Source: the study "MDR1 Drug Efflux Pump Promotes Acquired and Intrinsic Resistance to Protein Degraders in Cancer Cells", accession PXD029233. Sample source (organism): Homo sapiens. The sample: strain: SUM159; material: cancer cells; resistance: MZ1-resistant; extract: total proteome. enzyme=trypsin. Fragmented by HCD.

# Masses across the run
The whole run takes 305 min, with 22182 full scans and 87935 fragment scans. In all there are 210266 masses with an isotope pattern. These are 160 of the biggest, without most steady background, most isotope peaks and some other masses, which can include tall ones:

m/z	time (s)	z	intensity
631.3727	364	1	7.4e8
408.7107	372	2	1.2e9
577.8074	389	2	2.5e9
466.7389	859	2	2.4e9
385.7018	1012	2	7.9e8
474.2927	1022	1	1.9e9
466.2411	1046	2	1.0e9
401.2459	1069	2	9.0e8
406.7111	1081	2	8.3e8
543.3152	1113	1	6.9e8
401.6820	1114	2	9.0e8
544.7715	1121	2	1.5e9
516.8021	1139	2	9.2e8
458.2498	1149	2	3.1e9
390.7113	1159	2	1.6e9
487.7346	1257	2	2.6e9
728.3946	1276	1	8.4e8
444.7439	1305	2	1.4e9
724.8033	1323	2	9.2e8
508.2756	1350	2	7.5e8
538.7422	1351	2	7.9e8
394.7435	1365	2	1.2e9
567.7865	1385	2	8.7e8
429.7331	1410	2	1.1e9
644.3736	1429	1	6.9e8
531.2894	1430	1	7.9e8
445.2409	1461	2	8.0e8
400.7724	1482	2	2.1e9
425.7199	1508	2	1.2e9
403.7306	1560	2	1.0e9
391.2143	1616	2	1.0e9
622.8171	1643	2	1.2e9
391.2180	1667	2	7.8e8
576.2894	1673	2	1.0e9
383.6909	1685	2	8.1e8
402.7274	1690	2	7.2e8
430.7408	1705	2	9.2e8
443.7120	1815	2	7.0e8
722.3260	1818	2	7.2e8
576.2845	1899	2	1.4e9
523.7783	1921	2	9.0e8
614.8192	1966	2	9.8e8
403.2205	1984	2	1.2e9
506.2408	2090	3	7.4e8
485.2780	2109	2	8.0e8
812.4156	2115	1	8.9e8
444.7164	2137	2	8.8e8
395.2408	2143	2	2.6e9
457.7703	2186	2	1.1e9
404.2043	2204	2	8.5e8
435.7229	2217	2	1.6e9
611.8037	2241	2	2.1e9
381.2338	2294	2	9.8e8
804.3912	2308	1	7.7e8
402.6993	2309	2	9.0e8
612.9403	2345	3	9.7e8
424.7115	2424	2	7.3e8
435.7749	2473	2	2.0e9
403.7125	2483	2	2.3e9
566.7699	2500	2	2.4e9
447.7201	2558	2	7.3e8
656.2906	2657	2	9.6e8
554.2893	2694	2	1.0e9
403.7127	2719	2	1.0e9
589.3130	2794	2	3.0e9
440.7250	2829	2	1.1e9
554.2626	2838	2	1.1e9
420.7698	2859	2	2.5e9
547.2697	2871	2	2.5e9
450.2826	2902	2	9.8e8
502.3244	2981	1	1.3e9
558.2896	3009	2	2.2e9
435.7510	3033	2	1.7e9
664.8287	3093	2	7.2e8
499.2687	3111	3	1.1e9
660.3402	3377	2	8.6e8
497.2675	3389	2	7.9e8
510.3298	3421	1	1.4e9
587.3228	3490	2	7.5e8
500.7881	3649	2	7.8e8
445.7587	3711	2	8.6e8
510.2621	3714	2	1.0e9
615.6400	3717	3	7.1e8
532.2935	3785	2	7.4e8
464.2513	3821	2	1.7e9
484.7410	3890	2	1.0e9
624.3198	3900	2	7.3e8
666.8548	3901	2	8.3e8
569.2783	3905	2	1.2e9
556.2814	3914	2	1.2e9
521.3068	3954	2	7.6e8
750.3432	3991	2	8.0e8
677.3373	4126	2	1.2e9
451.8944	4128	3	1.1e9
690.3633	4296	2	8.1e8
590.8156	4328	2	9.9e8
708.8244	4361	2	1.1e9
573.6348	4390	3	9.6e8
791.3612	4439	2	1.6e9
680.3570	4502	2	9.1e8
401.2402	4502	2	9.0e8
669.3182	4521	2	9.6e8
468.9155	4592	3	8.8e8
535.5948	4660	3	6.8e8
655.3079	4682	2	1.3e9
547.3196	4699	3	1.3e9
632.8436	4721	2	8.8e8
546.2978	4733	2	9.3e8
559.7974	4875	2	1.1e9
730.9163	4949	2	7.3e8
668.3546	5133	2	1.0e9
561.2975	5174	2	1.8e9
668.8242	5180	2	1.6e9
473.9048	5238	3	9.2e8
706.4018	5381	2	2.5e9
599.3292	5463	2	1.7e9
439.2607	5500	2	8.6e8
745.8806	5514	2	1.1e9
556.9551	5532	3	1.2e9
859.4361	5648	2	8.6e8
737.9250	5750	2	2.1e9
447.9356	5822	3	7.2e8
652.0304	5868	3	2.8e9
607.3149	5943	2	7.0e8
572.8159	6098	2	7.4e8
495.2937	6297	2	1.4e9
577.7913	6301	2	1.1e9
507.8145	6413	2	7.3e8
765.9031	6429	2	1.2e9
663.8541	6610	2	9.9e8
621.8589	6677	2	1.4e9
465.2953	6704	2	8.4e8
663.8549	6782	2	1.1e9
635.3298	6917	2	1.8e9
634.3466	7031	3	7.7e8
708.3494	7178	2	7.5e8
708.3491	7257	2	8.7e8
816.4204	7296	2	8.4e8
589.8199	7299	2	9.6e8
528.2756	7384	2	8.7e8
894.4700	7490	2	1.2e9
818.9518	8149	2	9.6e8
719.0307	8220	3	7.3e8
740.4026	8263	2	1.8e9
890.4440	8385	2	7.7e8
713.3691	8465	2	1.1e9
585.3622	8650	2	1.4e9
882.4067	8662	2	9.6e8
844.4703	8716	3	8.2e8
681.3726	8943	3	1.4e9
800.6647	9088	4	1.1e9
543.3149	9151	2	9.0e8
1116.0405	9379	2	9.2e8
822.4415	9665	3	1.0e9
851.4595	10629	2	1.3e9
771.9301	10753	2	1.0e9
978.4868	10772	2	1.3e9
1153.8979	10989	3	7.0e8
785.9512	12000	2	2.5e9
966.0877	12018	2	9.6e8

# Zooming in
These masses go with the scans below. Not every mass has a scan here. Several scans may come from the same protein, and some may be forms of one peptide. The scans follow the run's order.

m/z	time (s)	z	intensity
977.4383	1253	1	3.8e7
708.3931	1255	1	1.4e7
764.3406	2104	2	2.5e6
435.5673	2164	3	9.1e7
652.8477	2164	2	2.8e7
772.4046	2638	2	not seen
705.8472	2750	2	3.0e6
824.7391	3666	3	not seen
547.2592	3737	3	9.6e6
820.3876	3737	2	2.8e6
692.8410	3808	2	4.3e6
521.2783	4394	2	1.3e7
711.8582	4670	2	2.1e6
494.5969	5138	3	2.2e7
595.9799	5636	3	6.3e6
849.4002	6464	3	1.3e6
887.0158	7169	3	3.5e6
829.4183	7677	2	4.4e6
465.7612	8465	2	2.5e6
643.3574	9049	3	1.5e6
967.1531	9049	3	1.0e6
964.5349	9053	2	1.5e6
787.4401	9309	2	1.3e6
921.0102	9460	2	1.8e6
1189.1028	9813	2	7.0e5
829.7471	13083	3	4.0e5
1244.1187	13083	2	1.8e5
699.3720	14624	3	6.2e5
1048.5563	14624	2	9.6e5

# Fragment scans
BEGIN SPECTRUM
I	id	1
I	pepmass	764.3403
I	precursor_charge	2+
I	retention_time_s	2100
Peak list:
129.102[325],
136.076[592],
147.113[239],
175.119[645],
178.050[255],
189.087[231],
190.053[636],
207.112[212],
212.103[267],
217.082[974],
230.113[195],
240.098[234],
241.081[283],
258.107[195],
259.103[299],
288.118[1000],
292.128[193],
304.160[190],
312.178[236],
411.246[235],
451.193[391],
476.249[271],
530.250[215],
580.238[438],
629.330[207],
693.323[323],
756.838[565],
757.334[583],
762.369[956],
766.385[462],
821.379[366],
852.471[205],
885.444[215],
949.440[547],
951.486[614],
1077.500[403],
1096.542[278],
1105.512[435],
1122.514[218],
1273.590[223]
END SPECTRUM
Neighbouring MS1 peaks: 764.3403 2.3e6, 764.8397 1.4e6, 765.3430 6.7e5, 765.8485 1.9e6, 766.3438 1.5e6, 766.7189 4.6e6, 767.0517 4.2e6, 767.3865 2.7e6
Potential peptides: {"SEAYQQQIEM[Oxidation]ER": "99%"}
Source protein: Dystonin (DST, Q03001)
Ions assigned:
mz,ion
136.076,immonium Y
175.119,y1
189.087,a2
217.082,b2
288.118,b3
292.128,int(YQ)
304.160,y2
451.193,y3
530.250,y8-H2O 2+
580.238,y4
693.323,y5
821.379,y6
885.444,y7-CH4SO
949.440,y7

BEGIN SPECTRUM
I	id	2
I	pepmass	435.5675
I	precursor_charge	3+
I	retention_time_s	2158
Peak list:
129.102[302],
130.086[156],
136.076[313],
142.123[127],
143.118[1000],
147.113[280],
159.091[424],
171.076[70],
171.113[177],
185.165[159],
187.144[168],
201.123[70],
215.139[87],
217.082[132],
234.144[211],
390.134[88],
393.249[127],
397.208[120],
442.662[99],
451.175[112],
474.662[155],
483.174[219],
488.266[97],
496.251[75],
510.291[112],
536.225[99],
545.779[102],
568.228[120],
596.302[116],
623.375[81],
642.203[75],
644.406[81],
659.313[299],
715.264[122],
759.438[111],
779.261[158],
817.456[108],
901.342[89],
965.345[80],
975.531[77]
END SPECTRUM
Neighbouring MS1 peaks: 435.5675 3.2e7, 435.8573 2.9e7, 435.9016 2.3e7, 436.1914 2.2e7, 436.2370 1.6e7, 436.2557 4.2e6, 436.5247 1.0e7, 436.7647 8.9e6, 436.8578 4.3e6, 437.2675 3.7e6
Potential peptides: {"ITDSAGHILYSK": "99%"}
Source protein: Transmembrane emp24 domain-containing protein 10 (TMED10, P49755)
Ions assigned:
mz,ion
129.102,y1-H2O
130.086,y1-NH3
136.076,immonium Y
147.113,y1
187.144,a2
215.139,b2
234.144,y2
397.208,y3
488.266,y9 2+
510.291,y4
545.779,y10 2+
596.302,y11 2+
623.375,y5
817.456,y7
975.531,y9

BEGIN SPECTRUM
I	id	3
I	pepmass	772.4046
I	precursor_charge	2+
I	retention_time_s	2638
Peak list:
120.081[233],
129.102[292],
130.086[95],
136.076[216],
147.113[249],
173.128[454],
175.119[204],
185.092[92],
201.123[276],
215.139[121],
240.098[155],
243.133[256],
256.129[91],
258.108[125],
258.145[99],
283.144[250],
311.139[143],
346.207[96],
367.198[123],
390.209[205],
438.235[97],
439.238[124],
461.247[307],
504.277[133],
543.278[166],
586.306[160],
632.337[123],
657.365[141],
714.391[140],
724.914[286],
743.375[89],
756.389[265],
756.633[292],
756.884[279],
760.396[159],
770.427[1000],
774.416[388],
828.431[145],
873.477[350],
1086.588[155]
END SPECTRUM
Potential peptides: {"TVEQNVLQQSAAQK": "99%"}
Source protein: Ubiquitin carboxyl-terminal hydrolase 25 (USP25, Q9UHP3)
Ions assigned:
mz,ion
129.102,y1-H2O
130.086,y1-NH3
147.113,y1
173.128,a2
201.123,b2
258.145,y2-NH3
346.207,y3
504.277,y5
632.337,y6
743.375,y7-NH3
760.396,y7
873.477,y8
1086.588,y10
Probable second peptide in the scan: FYEQM[Oxidation]NGPVAGASR, 2+, precursor 771.86. Ions: y1 175.119, b2 311.139, y4 390.209, y5 461.247, y7 657.365, y8 714.391, y9 828.431

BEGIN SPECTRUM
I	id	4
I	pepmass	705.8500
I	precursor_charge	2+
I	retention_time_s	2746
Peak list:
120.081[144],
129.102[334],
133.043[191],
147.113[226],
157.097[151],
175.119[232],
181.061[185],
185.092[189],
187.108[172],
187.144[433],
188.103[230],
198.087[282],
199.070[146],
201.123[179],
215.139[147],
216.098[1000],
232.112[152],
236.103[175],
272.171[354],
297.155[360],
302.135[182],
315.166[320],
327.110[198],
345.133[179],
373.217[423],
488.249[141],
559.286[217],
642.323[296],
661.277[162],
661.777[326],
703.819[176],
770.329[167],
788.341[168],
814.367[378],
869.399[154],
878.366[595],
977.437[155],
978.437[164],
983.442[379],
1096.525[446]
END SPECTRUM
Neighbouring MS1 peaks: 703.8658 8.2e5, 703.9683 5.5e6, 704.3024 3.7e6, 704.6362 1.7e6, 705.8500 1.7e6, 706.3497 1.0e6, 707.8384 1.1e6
Potential peptides: {"NTVINSEFSQSGK": "90%"}
Source protein: Dystonin (DST, Q03001)
Ions assigned:
mz,ion
120.081,immonium F
129.102,y1-H2O
147.113,y1
187.108,y2-NH3
188.103,a2
198.087,b2-H2O
199.070,b2-NH3
216.098,b2
297.155,b3-H2O
315.166,b3
488.249,y5-H2O
869.399,y8
983.442,y9
1096.525,y10

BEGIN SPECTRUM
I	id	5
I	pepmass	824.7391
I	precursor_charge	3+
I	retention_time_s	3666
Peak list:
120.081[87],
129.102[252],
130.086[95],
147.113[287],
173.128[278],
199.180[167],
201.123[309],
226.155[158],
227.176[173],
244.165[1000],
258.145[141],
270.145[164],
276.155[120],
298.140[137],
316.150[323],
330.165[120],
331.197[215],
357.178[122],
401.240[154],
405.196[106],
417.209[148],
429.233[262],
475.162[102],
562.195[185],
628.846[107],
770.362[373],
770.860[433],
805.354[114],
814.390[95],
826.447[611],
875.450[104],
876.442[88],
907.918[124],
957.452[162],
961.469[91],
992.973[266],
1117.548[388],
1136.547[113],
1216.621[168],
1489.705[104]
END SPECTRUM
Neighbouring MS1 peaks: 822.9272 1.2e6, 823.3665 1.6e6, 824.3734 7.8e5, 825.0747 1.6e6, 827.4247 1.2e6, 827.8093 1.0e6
Potential peptides: {"LSSSLAVSTHPDAM[Oxidation]NQQLETAQK": "90%"}
Source protein: Dystonin (DST, Q03001)
Ions assigned:
mz,ion
129.102,y1-H2O
130.086,y1-NH3
147.113,y1
173.128,a2
201.123,b2
258.145,y2-NH3
270.145,b3-H2O
357.178,b4-H2O
907.918,y16 2+
957.452,y17 2+
992.973,y18 2+
1136.547,y21 2+
1489.705,y13

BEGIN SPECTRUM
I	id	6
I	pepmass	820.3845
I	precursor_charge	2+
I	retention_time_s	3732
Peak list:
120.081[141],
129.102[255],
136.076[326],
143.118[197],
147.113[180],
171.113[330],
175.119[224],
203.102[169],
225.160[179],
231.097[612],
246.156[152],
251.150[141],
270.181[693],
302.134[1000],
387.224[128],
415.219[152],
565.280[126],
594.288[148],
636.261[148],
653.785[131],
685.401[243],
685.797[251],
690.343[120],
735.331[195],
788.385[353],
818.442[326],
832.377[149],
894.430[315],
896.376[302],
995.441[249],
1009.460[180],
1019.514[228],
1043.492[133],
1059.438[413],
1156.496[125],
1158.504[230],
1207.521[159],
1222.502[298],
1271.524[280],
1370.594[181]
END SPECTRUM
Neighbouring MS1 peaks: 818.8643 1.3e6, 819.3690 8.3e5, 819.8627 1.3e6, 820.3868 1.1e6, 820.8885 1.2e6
Potential peptides: {"GLVVDM[Oxidation]DGFEEERK": "99%"}
Source protein: Alanine--tRNA ligase, cytoplasmic (AARS1, P49588)
Ions assigned:
mz,ion
120.081,immonium F
129.102,y1-H2O
143.118,a2
147.113,y1
171.113,b2
270.181,b3
636.261,y10 2+
685.797,y11 2+
690.343,y5
735.331,y12 2+
788.385,precursor-CH4SO 2+
894.430,y7
1009.460,y8
1156.496,y9
1207.521,y10-CH4SO
1271.524,y10
1370.594,y11

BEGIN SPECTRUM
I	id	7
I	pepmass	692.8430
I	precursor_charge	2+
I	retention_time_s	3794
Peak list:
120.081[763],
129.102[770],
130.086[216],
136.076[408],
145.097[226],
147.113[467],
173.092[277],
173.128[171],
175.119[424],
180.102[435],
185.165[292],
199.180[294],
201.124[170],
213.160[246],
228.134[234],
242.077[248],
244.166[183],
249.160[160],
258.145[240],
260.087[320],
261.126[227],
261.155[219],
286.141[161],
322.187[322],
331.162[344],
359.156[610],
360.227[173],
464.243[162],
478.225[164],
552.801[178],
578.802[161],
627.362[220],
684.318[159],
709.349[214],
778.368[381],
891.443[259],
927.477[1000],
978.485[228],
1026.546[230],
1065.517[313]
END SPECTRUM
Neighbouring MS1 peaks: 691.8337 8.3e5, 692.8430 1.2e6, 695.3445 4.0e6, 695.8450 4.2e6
Potential peptides: {"TAFSSLSNVSSER": "99%"}
Source protein: Dystonin (DST, Q03001)
Ions assigned:
mz,ion
120.081,immonium F
145.097,a2
173.092,b2
175.119,y1
478.225,y4
778.368,y7
978.485,y9
1065.517,y10

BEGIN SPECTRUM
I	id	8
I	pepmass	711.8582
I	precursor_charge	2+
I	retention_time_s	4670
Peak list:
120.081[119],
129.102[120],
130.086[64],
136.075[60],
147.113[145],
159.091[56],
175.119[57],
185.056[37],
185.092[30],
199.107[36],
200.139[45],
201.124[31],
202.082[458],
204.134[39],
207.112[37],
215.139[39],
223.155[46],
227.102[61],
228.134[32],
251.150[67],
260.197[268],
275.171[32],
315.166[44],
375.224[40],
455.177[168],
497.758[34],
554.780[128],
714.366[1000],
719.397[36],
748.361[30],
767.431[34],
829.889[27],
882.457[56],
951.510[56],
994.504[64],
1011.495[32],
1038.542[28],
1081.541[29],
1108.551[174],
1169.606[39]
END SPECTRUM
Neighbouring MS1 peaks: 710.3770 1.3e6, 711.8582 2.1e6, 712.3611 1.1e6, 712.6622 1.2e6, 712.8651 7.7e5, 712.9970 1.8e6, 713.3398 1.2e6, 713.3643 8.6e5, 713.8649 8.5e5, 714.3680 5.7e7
Potential peptides: {"SNLPEYTTEIAGK": "99%"}
Source protein: Dystonin (DST, Q03001)
Ions assigned:
mz,ion
129.102,y1-H2O
130.086,y1-NH3
136.075,immonium Y
147.113,y1
185.056,b2-NH3
202.082,b2
204.134,y2
275.171,y3
315.166,b3
554.780,y10 2+
719.397,y7
882.457,y8
1011.495,y9
1108.551,y10

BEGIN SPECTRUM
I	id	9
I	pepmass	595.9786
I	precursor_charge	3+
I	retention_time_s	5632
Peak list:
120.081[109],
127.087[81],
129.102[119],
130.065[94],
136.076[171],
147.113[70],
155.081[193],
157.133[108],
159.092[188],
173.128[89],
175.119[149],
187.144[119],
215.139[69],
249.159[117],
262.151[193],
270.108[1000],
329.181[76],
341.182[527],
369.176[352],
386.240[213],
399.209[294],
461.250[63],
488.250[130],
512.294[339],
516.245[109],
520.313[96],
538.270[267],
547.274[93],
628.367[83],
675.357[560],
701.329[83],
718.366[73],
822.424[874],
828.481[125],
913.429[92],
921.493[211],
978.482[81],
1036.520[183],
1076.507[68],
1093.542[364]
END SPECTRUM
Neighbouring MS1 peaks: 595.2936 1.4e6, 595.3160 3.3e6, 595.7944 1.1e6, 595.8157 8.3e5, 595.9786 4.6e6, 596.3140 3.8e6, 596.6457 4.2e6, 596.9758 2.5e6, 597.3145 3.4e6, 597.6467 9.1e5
Potential peptides: {"KAEPM[Oxidation]QWASLELPAAK": "90%"}
Source protein: Cysteine and histidine-rich domain-containing protein 1 (CHORDC1, Q9UHD1)
Ions assigned:
mz,ion
129.102,y1-H2O
147.113,y1
159.092,immonium W
329.181,b3
386.240,y4
628.367,y6
701.329,b6
828.481,y8

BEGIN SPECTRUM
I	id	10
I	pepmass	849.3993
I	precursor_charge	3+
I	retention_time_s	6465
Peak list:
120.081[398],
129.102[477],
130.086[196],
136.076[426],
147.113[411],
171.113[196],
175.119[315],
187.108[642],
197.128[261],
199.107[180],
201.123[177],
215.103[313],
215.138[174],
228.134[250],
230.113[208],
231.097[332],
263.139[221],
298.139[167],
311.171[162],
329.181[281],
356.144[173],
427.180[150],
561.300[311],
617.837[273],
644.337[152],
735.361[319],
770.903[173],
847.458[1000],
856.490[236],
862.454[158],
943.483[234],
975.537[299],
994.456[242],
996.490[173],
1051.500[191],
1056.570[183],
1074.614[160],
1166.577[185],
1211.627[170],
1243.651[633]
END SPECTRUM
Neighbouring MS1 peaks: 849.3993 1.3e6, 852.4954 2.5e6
Potential peptides: {"DVTELSQYM[Oxidation]QESTSEFLEHKK via the M+1 peak": "60%"}
Source protein: Dystonin (DST, Q03001), if the peptide is right
Ions assigned:
mz,ion
120.081,immonium F
129.102,y1-H2O
130.086,y1-NH3
136.076,immonium Y
147.113,y1
187.108,a2
215.103,b2
298.139,b3-H2O
311.171,int(LSQ-H2O)
329.181,int(LSQ)
427.180,b4-H2O
994.456,y16 2+

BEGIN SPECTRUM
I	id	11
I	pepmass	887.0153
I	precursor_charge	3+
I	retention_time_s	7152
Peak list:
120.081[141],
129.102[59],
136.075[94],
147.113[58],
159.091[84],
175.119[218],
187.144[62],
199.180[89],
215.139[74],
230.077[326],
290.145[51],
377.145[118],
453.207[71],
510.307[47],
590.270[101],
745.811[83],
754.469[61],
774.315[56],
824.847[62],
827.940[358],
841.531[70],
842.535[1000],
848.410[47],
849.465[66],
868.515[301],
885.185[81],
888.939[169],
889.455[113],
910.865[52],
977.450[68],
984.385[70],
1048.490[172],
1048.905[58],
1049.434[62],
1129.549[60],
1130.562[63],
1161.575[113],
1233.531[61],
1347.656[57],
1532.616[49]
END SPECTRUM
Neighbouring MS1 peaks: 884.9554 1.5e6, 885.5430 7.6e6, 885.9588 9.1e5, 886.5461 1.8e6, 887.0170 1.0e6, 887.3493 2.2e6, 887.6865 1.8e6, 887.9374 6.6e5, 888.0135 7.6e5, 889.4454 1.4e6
Potential peptides: {"DNFWEM[Oxidation]GDTGPC[Carbamidomethyl]GPC[Carbamidomethyl]SEIHYDR": "99%"}
Source protein: Alanine--tRNA ligase, cytoplasmic (AARS1, P49588)
Ions assigned:
mz,ion
120.081,immonium F
136.075,immonium Y
159.091,immonium W
175.119,y1
230.077,b2
290.145,y2
377.145,b3
453.207,y3
590.270,y4
745.811,y12 2+
774.315,y13 2+
824.847,y14 2+
910.865,y16 2+
984.385,y17 2+
1048.905,y18 2+
1233.531,y10

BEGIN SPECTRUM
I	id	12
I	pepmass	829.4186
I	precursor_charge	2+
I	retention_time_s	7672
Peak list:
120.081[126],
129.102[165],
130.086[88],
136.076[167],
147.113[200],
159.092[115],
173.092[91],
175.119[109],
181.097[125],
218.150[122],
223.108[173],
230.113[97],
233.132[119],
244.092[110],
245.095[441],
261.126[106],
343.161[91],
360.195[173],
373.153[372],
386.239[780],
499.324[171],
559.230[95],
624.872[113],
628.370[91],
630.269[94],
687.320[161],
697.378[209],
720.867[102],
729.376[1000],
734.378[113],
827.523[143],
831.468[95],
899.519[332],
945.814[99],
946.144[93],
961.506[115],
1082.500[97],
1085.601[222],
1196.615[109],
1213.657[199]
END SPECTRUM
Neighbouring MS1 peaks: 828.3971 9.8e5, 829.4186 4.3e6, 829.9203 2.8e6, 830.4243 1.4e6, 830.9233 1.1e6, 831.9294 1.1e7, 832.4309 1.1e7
Relative to scan 9, the neutral mass is about 128.09 Da lighter. Shared peaks include scan 9's y1, y4 and y6.
Potential peptides: {"AEPM[Oxidation]QWASLELPAAK": "99%"}
Source protein: Cysteine and histidine-rich domain-containing protein 1 (CHORDC1, Q9UHD1)
Ions assigned:
mz,ion
129.102,y1-H2O
130.086,y1-NH3
147.113,y1
159.092,immonium W
173.092,a2
218.150,y2
245.095,int(PM[Oxidation])
373.153,int(PM[Oxidation]Q)
386.239,y4
499.324,y5
559.230,int(PM[Oxidation]QW)
628.370,y6
630.269,int(PM[Oxidation]QWA)
697.378,y13-CH4SO 2+
720.867,y13-NH3 2+
729.376,y13 2+
899.519,y9
1085.601,y10
1213.657,y11

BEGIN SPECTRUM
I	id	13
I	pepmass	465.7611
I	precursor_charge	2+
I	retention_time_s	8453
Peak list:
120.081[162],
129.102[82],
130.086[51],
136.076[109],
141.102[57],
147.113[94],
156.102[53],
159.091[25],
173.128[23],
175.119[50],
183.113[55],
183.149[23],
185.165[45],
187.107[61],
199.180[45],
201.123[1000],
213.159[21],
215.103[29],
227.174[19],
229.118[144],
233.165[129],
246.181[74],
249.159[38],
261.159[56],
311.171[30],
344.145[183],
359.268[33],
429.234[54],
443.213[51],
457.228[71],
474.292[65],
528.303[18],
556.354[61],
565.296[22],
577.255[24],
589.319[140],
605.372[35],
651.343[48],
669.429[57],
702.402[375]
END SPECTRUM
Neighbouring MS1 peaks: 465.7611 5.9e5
Potential peptides: {"DIIDDLVK": "99%"}
Source protein: Dystonin (DST, Q03001)
Ions assigned:
mz,ion
129.102,y1-H2O
130.086,y1-NH3
147.113,y1
185.165,int(LV-CO)
199.180,int(II-CO)
201.123,a2
213.159,int(LV)
227.174,int(II)
229.118,b2
246.181,y2
344.145,int(IDD)
359.268,y3
429.234,a4
443.213,int(DDLV)
457.228,b4
474.292,y4
589.319,y5
702.402,y6

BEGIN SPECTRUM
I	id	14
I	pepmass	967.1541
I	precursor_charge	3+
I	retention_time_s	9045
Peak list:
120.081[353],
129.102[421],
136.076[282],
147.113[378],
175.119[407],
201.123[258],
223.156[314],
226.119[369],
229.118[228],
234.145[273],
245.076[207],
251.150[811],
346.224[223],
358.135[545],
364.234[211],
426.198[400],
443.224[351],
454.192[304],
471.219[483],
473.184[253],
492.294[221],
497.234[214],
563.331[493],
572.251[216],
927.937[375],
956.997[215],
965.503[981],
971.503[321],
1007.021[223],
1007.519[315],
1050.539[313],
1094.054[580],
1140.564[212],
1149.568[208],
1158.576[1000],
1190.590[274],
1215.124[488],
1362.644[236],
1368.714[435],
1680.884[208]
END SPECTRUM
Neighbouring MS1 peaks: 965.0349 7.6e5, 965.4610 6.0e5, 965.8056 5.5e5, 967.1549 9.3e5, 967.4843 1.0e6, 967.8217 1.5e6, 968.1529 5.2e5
Potential peptides: {"AGNDLIESSAGEEASNLQNKLEVLNQR": "90%"}
Source protein: Dystonin (DST, Q03001)
Ions assigned:
mz,ion
175.119,y1
358.135,b4
443.224,a5
454.192,b5-NH3
471.219,b5
971.503,y17 2+
1007.021,y18 2+
1007.519,y18 2+ isotope
1050.539,y19 2+
1094.054,y20 2+
1149.568,y21-H2O 2+
1158.576,y21 2+
1215.124,y22 2+

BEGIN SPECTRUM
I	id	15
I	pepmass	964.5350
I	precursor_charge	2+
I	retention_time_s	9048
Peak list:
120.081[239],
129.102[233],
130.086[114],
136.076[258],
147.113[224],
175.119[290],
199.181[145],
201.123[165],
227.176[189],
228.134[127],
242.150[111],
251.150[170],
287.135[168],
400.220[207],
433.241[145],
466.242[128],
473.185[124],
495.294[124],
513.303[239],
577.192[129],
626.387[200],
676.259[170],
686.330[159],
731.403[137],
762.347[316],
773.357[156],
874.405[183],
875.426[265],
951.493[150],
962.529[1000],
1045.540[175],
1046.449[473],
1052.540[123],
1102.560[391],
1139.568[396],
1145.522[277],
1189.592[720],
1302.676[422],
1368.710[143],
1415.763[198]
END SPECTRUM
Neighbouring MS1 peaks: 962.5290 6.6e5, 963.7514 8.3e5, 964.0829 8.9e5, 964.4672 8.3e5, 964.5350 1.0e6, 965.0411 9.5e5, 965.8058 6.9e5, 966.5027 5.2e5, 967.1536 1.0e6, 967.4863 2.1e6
Potential peptides: {"LLSAQLLSGGLINSNSGQR": "99%"}
Source protein: Dystonin (DST, Q03001)
Ions assigned:
mz,ion
175.119,y1
199.181,a2
227.176,b2
228.134,int(GGL)
287.135,int(SAQ)
400.220,int(LSAQ)
495.294,b5-H2O
513.303,b5
626.387,b6
762.347,y7
875.426,y8
1045.540,y10
1102.560,y11
1189.592,y12
1302.676,y13
1415.763,y14

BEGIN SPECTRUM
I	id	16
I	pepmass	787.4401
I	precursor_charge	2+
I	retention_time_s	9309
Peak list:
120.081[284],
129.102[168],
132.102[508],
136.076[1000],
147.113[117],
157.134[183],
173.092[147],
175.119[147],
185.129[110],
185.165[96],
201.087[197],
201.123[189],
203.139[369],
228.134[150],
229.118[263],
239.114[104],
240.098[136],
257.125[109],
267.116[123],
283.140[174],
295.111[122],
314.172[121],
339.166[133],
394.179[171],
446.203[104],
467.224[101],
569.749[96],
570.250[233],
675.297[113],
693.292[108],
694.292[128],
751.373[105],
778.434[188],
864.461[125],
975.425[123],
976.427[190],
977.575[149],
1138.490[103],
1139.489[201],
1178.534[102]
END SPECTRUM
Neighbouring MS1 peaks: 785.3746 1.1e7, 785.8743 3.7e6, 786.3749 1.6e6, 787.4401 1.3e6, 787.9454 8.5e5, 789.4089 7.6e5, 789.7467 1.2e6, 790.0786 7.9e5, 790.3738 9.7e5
Potential peptides: {"QQVQILLQEFATR": "90%"}
Source protein: Dystonin (DST, Q03001)
Ions assigned:
mz,ion
120.081,immonium F
175.119,y1
239.114,b2-H2O
240.098,b2-NH3
257.125,b2
339.166,b3-NH3
467.224,b4-NH3
751.373,y6
778.434,precursor-H2O 2+
864.461,y7

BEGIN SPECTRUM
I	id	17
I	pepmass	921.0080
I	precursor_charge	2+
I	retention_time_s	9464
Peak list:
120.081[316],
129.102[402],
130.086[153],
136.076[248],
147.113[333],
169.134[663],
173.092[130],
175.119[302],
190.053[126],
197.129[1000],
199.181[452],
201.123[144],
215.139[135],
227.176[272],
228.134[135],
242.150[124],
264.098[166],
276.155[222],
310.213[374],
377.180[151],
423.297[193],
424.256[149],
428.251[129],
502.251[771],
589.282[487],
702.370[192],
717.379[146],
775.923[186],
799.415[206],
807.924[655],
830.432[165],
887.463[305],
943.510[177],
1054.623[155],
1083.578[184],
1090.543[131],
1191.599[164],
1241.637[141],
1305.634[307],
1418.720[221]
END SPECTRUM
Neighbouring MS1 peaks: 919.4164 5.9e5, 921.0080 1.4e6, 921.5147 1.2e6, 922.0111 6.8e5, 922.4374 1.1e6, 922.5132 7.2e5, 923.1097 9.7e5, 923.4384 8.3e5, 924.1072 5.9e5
Potential peptides: {"LLPVINTM[Oxidation]LQLSPEEK": "99%"}
Source protein: RanBP2-like and GRIP domain-containing protein 4 (RGPD4, Q7Z3J3) (or a close relative)
Ions assigned:
mz,ion
129.102,y1-H2O
130.086,y1-NH3
147.113,y1
169.134,int(PV-CO)
197.129,int(PV)
199.181,a2
201.123,int(LS)
227.176,b2
228.134,int(IN)
242.150,int(LQ)
276.155,y2
310.213,int(LPV)
423.297,b4
424.256,int(PVIN)
428.251,int(VINT)
502.251,y4
589.282,y5
702.370,y6
775.923,y14-CH4SO 2+
799.415,y14-NH3 2+
807.924,y14 2+
830.432,y7
943.510,y8
1090.543,y9
1191.599,y10
1241.637,y11-CH4SO
1305.634,y11
1418.720,y12

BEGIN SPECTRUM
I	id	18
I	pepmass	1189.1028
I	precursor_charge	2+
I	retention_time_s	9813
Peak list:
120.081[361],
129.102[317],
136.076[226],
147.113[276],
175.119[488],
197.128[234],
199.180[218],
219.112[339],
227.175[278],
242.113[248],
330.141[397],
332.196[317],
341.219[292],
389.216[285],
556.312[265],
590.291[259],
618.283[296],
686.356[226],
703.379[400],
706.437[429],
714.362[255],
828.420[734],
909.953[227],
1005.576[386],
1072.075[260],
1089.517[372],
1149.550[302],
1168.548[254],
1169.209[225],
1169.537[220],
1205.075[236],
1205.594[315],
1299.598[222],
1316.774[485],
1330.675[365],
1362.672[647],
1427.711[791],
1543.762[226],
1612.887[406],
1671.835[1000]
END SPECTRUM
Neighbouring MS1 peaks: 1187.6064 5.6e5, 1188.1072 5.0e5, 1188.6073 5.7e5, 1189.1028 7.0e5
Potential peptides: {"LINSQFPFPQITNNEELNQK via the M+3 peak": "90%"}
Source protein: Dystonin (DST, Q03001)
Ions assigned:
mz,ion
120.081,immonium F
129.102,y1-H2O
147.113,y1
199.180,a2
227.175,b2
330.141,int(NSQ)
341.219,b3
389.216,y3
556.312,b5
686.356,b6-NH3
703.379,b6
714.362,y12 2+
909.953,y15 2+
1089.517,y9
1330.675,y11
1427.711,y12
1671.835,y14

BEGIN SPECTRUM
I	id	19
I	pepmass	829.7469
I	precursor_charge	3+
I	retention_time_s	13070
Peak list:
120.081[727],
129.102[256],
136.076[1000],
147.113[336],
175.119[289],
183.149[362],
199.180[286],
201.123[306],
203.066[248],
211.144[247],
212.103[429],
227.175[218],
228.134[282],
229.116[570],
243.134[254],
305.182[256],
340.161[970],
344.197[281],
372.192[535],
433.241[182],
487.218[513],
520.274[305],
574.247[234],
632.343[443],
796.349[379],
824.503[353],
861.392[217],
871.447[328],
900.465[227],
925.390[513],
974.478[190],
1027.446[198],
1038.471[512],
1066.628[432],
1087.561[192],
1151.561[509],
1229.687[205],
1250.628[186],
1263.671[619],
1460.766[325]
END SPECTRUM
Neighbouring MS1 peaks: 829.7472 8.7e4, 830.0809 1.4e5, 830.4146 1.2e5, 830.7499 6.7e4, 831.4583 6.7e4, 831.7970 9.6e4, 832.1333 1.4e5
Potential peptides: {"[Gln->pyro-Glu]-QFIDSNPNQPLVILEM[Oxidation]ESGASAK": "90%"}
Source protein: Alanine--tRNA ligase, cytoplasmic (AARS1, P49588)
Ions assigned:
mz,ion
120.081,immonium F
129.102,y1-H2O
147.113,y1
183.149,int(PL-CO)
199.180,int(IL-CO)
201.123,y2-NH3
203.066,int(DS)
211.144,int(PL)
212.103,int(NP)
227.175,int(IL)
229.116,int(ID)
243.134,int(LE)
305.182,y3
340.161,int(PNQ)
344.197,a3
372.192,b3
433.241,y5
487.218,b4
520.274,y6
574.247,b5
796.349,y8
861.392,y9-CH4SO
900.465,y17 2+
925.390,y9
974.478,y10-CH4SO
1027.446,b9
1038.471,y10
1087.561,y11-CH4SO
1151.561,y11
1250.628,y12
1460.766,y14

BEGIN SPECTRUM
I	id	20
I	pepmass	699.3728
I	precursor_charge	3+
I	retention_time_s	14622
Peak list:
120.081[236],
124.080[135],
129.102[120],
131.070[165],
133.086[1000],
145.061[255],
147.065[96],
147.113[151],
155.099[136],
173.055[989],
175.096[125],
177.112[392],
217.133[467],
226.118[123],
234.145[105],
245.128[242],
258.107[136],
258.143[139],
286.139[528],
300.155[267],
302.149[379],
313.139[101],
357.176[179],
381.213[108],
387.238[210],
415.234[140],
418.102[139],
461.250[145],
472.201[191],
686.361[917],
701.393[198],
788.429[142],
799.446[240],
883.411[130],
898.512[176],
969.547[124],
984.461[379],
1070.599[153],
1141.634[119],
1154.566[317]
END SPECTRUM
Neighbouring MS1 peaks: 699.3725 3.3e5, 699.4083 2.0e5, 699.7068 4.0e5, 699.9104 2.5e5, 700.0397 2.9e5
Potential peptides: {"[Carbamyl]-EIADLGEALATAVIPQWQK": "90%"}
Source protein: Alanine--tRNA ligase, cytoplasmic (AARS1, P49588)
Ions assigned:
mz,ion
129.102,y1-H2O
145.061,a1
147.113,y1
173.055,b1
226.118,int(PQ)
258.107,int(GEA)
258.143,a2
286.139,b2
300.155,int(IAD)
357.176,b3
461.250,y3
472.201,b4
686.361,y5
799.446,y6
898.512,y7
969.547,y8
1070.599,y9
1141.634,y10

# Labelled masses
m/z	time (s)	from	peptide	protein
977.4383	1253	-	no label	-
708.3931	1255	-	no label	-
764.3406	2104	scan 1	SEAYQQQIEM[Oxidation]ER	DST
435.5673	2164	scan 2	ITDSAGHILYSK	TMED10
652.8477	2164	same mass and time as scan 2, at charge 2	ITDSAGHILYSK	TMED10
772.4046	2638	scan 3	TVEQNVLQQSAAQK	USP25
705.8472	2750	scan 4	NTVINSEFSQSGK	DST
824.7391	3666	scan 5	LSSSLAVSTHPDAM[Oxidation]NQQLETAQK	DST
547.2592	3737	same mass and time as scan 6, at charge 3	GLVVDM[Oxidation]DGFEEERK	AARS1
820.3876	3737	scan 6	GLVVDM[Oxidation]DGFEEERK	AARS1
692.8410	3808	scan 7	TAFSSLSNVSSER	DST
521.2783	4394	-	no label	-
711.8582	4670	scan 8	SNLPEYTTEIAGK	DST
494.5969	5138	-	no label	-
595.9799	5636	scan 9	KAEPM[Oxidation]QWASLELPAAK	CHORDC1
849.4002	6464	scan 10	DVTELSQYM[Oxidation]QESTSEFLEHKK via the M+1 peak (uncertain)	DST, if the peptide is right
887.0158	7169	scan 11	DNFWEM[Oxidation]GDTGPC[Carbamidomethyl]GPC[Carbamidomethyl]SEIHYDR	AARS1
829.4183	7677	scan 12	AEPM[Oxidation]QWASLELPAAK	CHORDC1
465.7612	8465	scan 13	DIIDDLVK	DST
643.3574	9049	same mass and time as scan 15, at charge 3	LLSAQLLSGGLINSNSGQR	DST
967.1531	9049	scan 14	AGNDLIESSAGEEASNLQNKLEVLNQR	DST
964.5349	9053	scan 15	LLSAQLLSGGLINSNSGQR	DST
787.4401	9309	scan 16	QQVQILLQEFATR	DST
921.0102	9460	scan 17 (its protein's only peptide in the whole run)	LLPVINTM[Oxidation]LQLSPEEK	RGPD4 (or a close relative) (rests on one peptide)
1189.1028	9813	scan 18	LINSQFPFPQITNNEELNQK via the M+3 peak	DST
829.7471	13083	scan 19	[Gln->pyro-Glu]-QFIDSNPNQPLVILEM[Oxidation]ESGASAK	AARS1
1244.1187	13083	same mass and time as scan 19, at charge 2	[Gln->pyro-Glu]-QFIDSNPNQPLVILEM[Oxidation]ESGASAK	AARS1
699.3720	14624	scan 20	[Carbamyl]-EIADLGEALATAVIPQWQK	AARS1
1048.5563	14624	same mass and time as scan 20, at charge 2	[Carbamyl]-EIADLGEALATAVIPQWQK	AARS1

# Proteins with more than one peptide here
- Scans 1, 4, 5, 7, 8, 13, 14, 15, 16 and 18: 10 peptides of Dystonin (DST, Q03001). These scans cover residues 1775-1793, 2098-2110, 2682-2694, 2876-2895, 3484-3496, 4666-4678, 4759-4781, 5883-5890, 6315-6326 and 6440-6466 of its 7570 residues. Scan 10 may belong here too.
- Scans 6, 11, 19 and 20: 4 peptides of Alanine--tRNA ligase, cytoplasmic (AARS1, P49588). These scans cover residues 173-194, 433-446, 794-812 and 847-869 of its 968 residues.
- Scans 9 and 12: 2 peptides of Cysteine and histidine-rich domain-containing protein 1 (CHORDC1, Q9UHD1). These scans cover residues 306-321 of its 332 residues.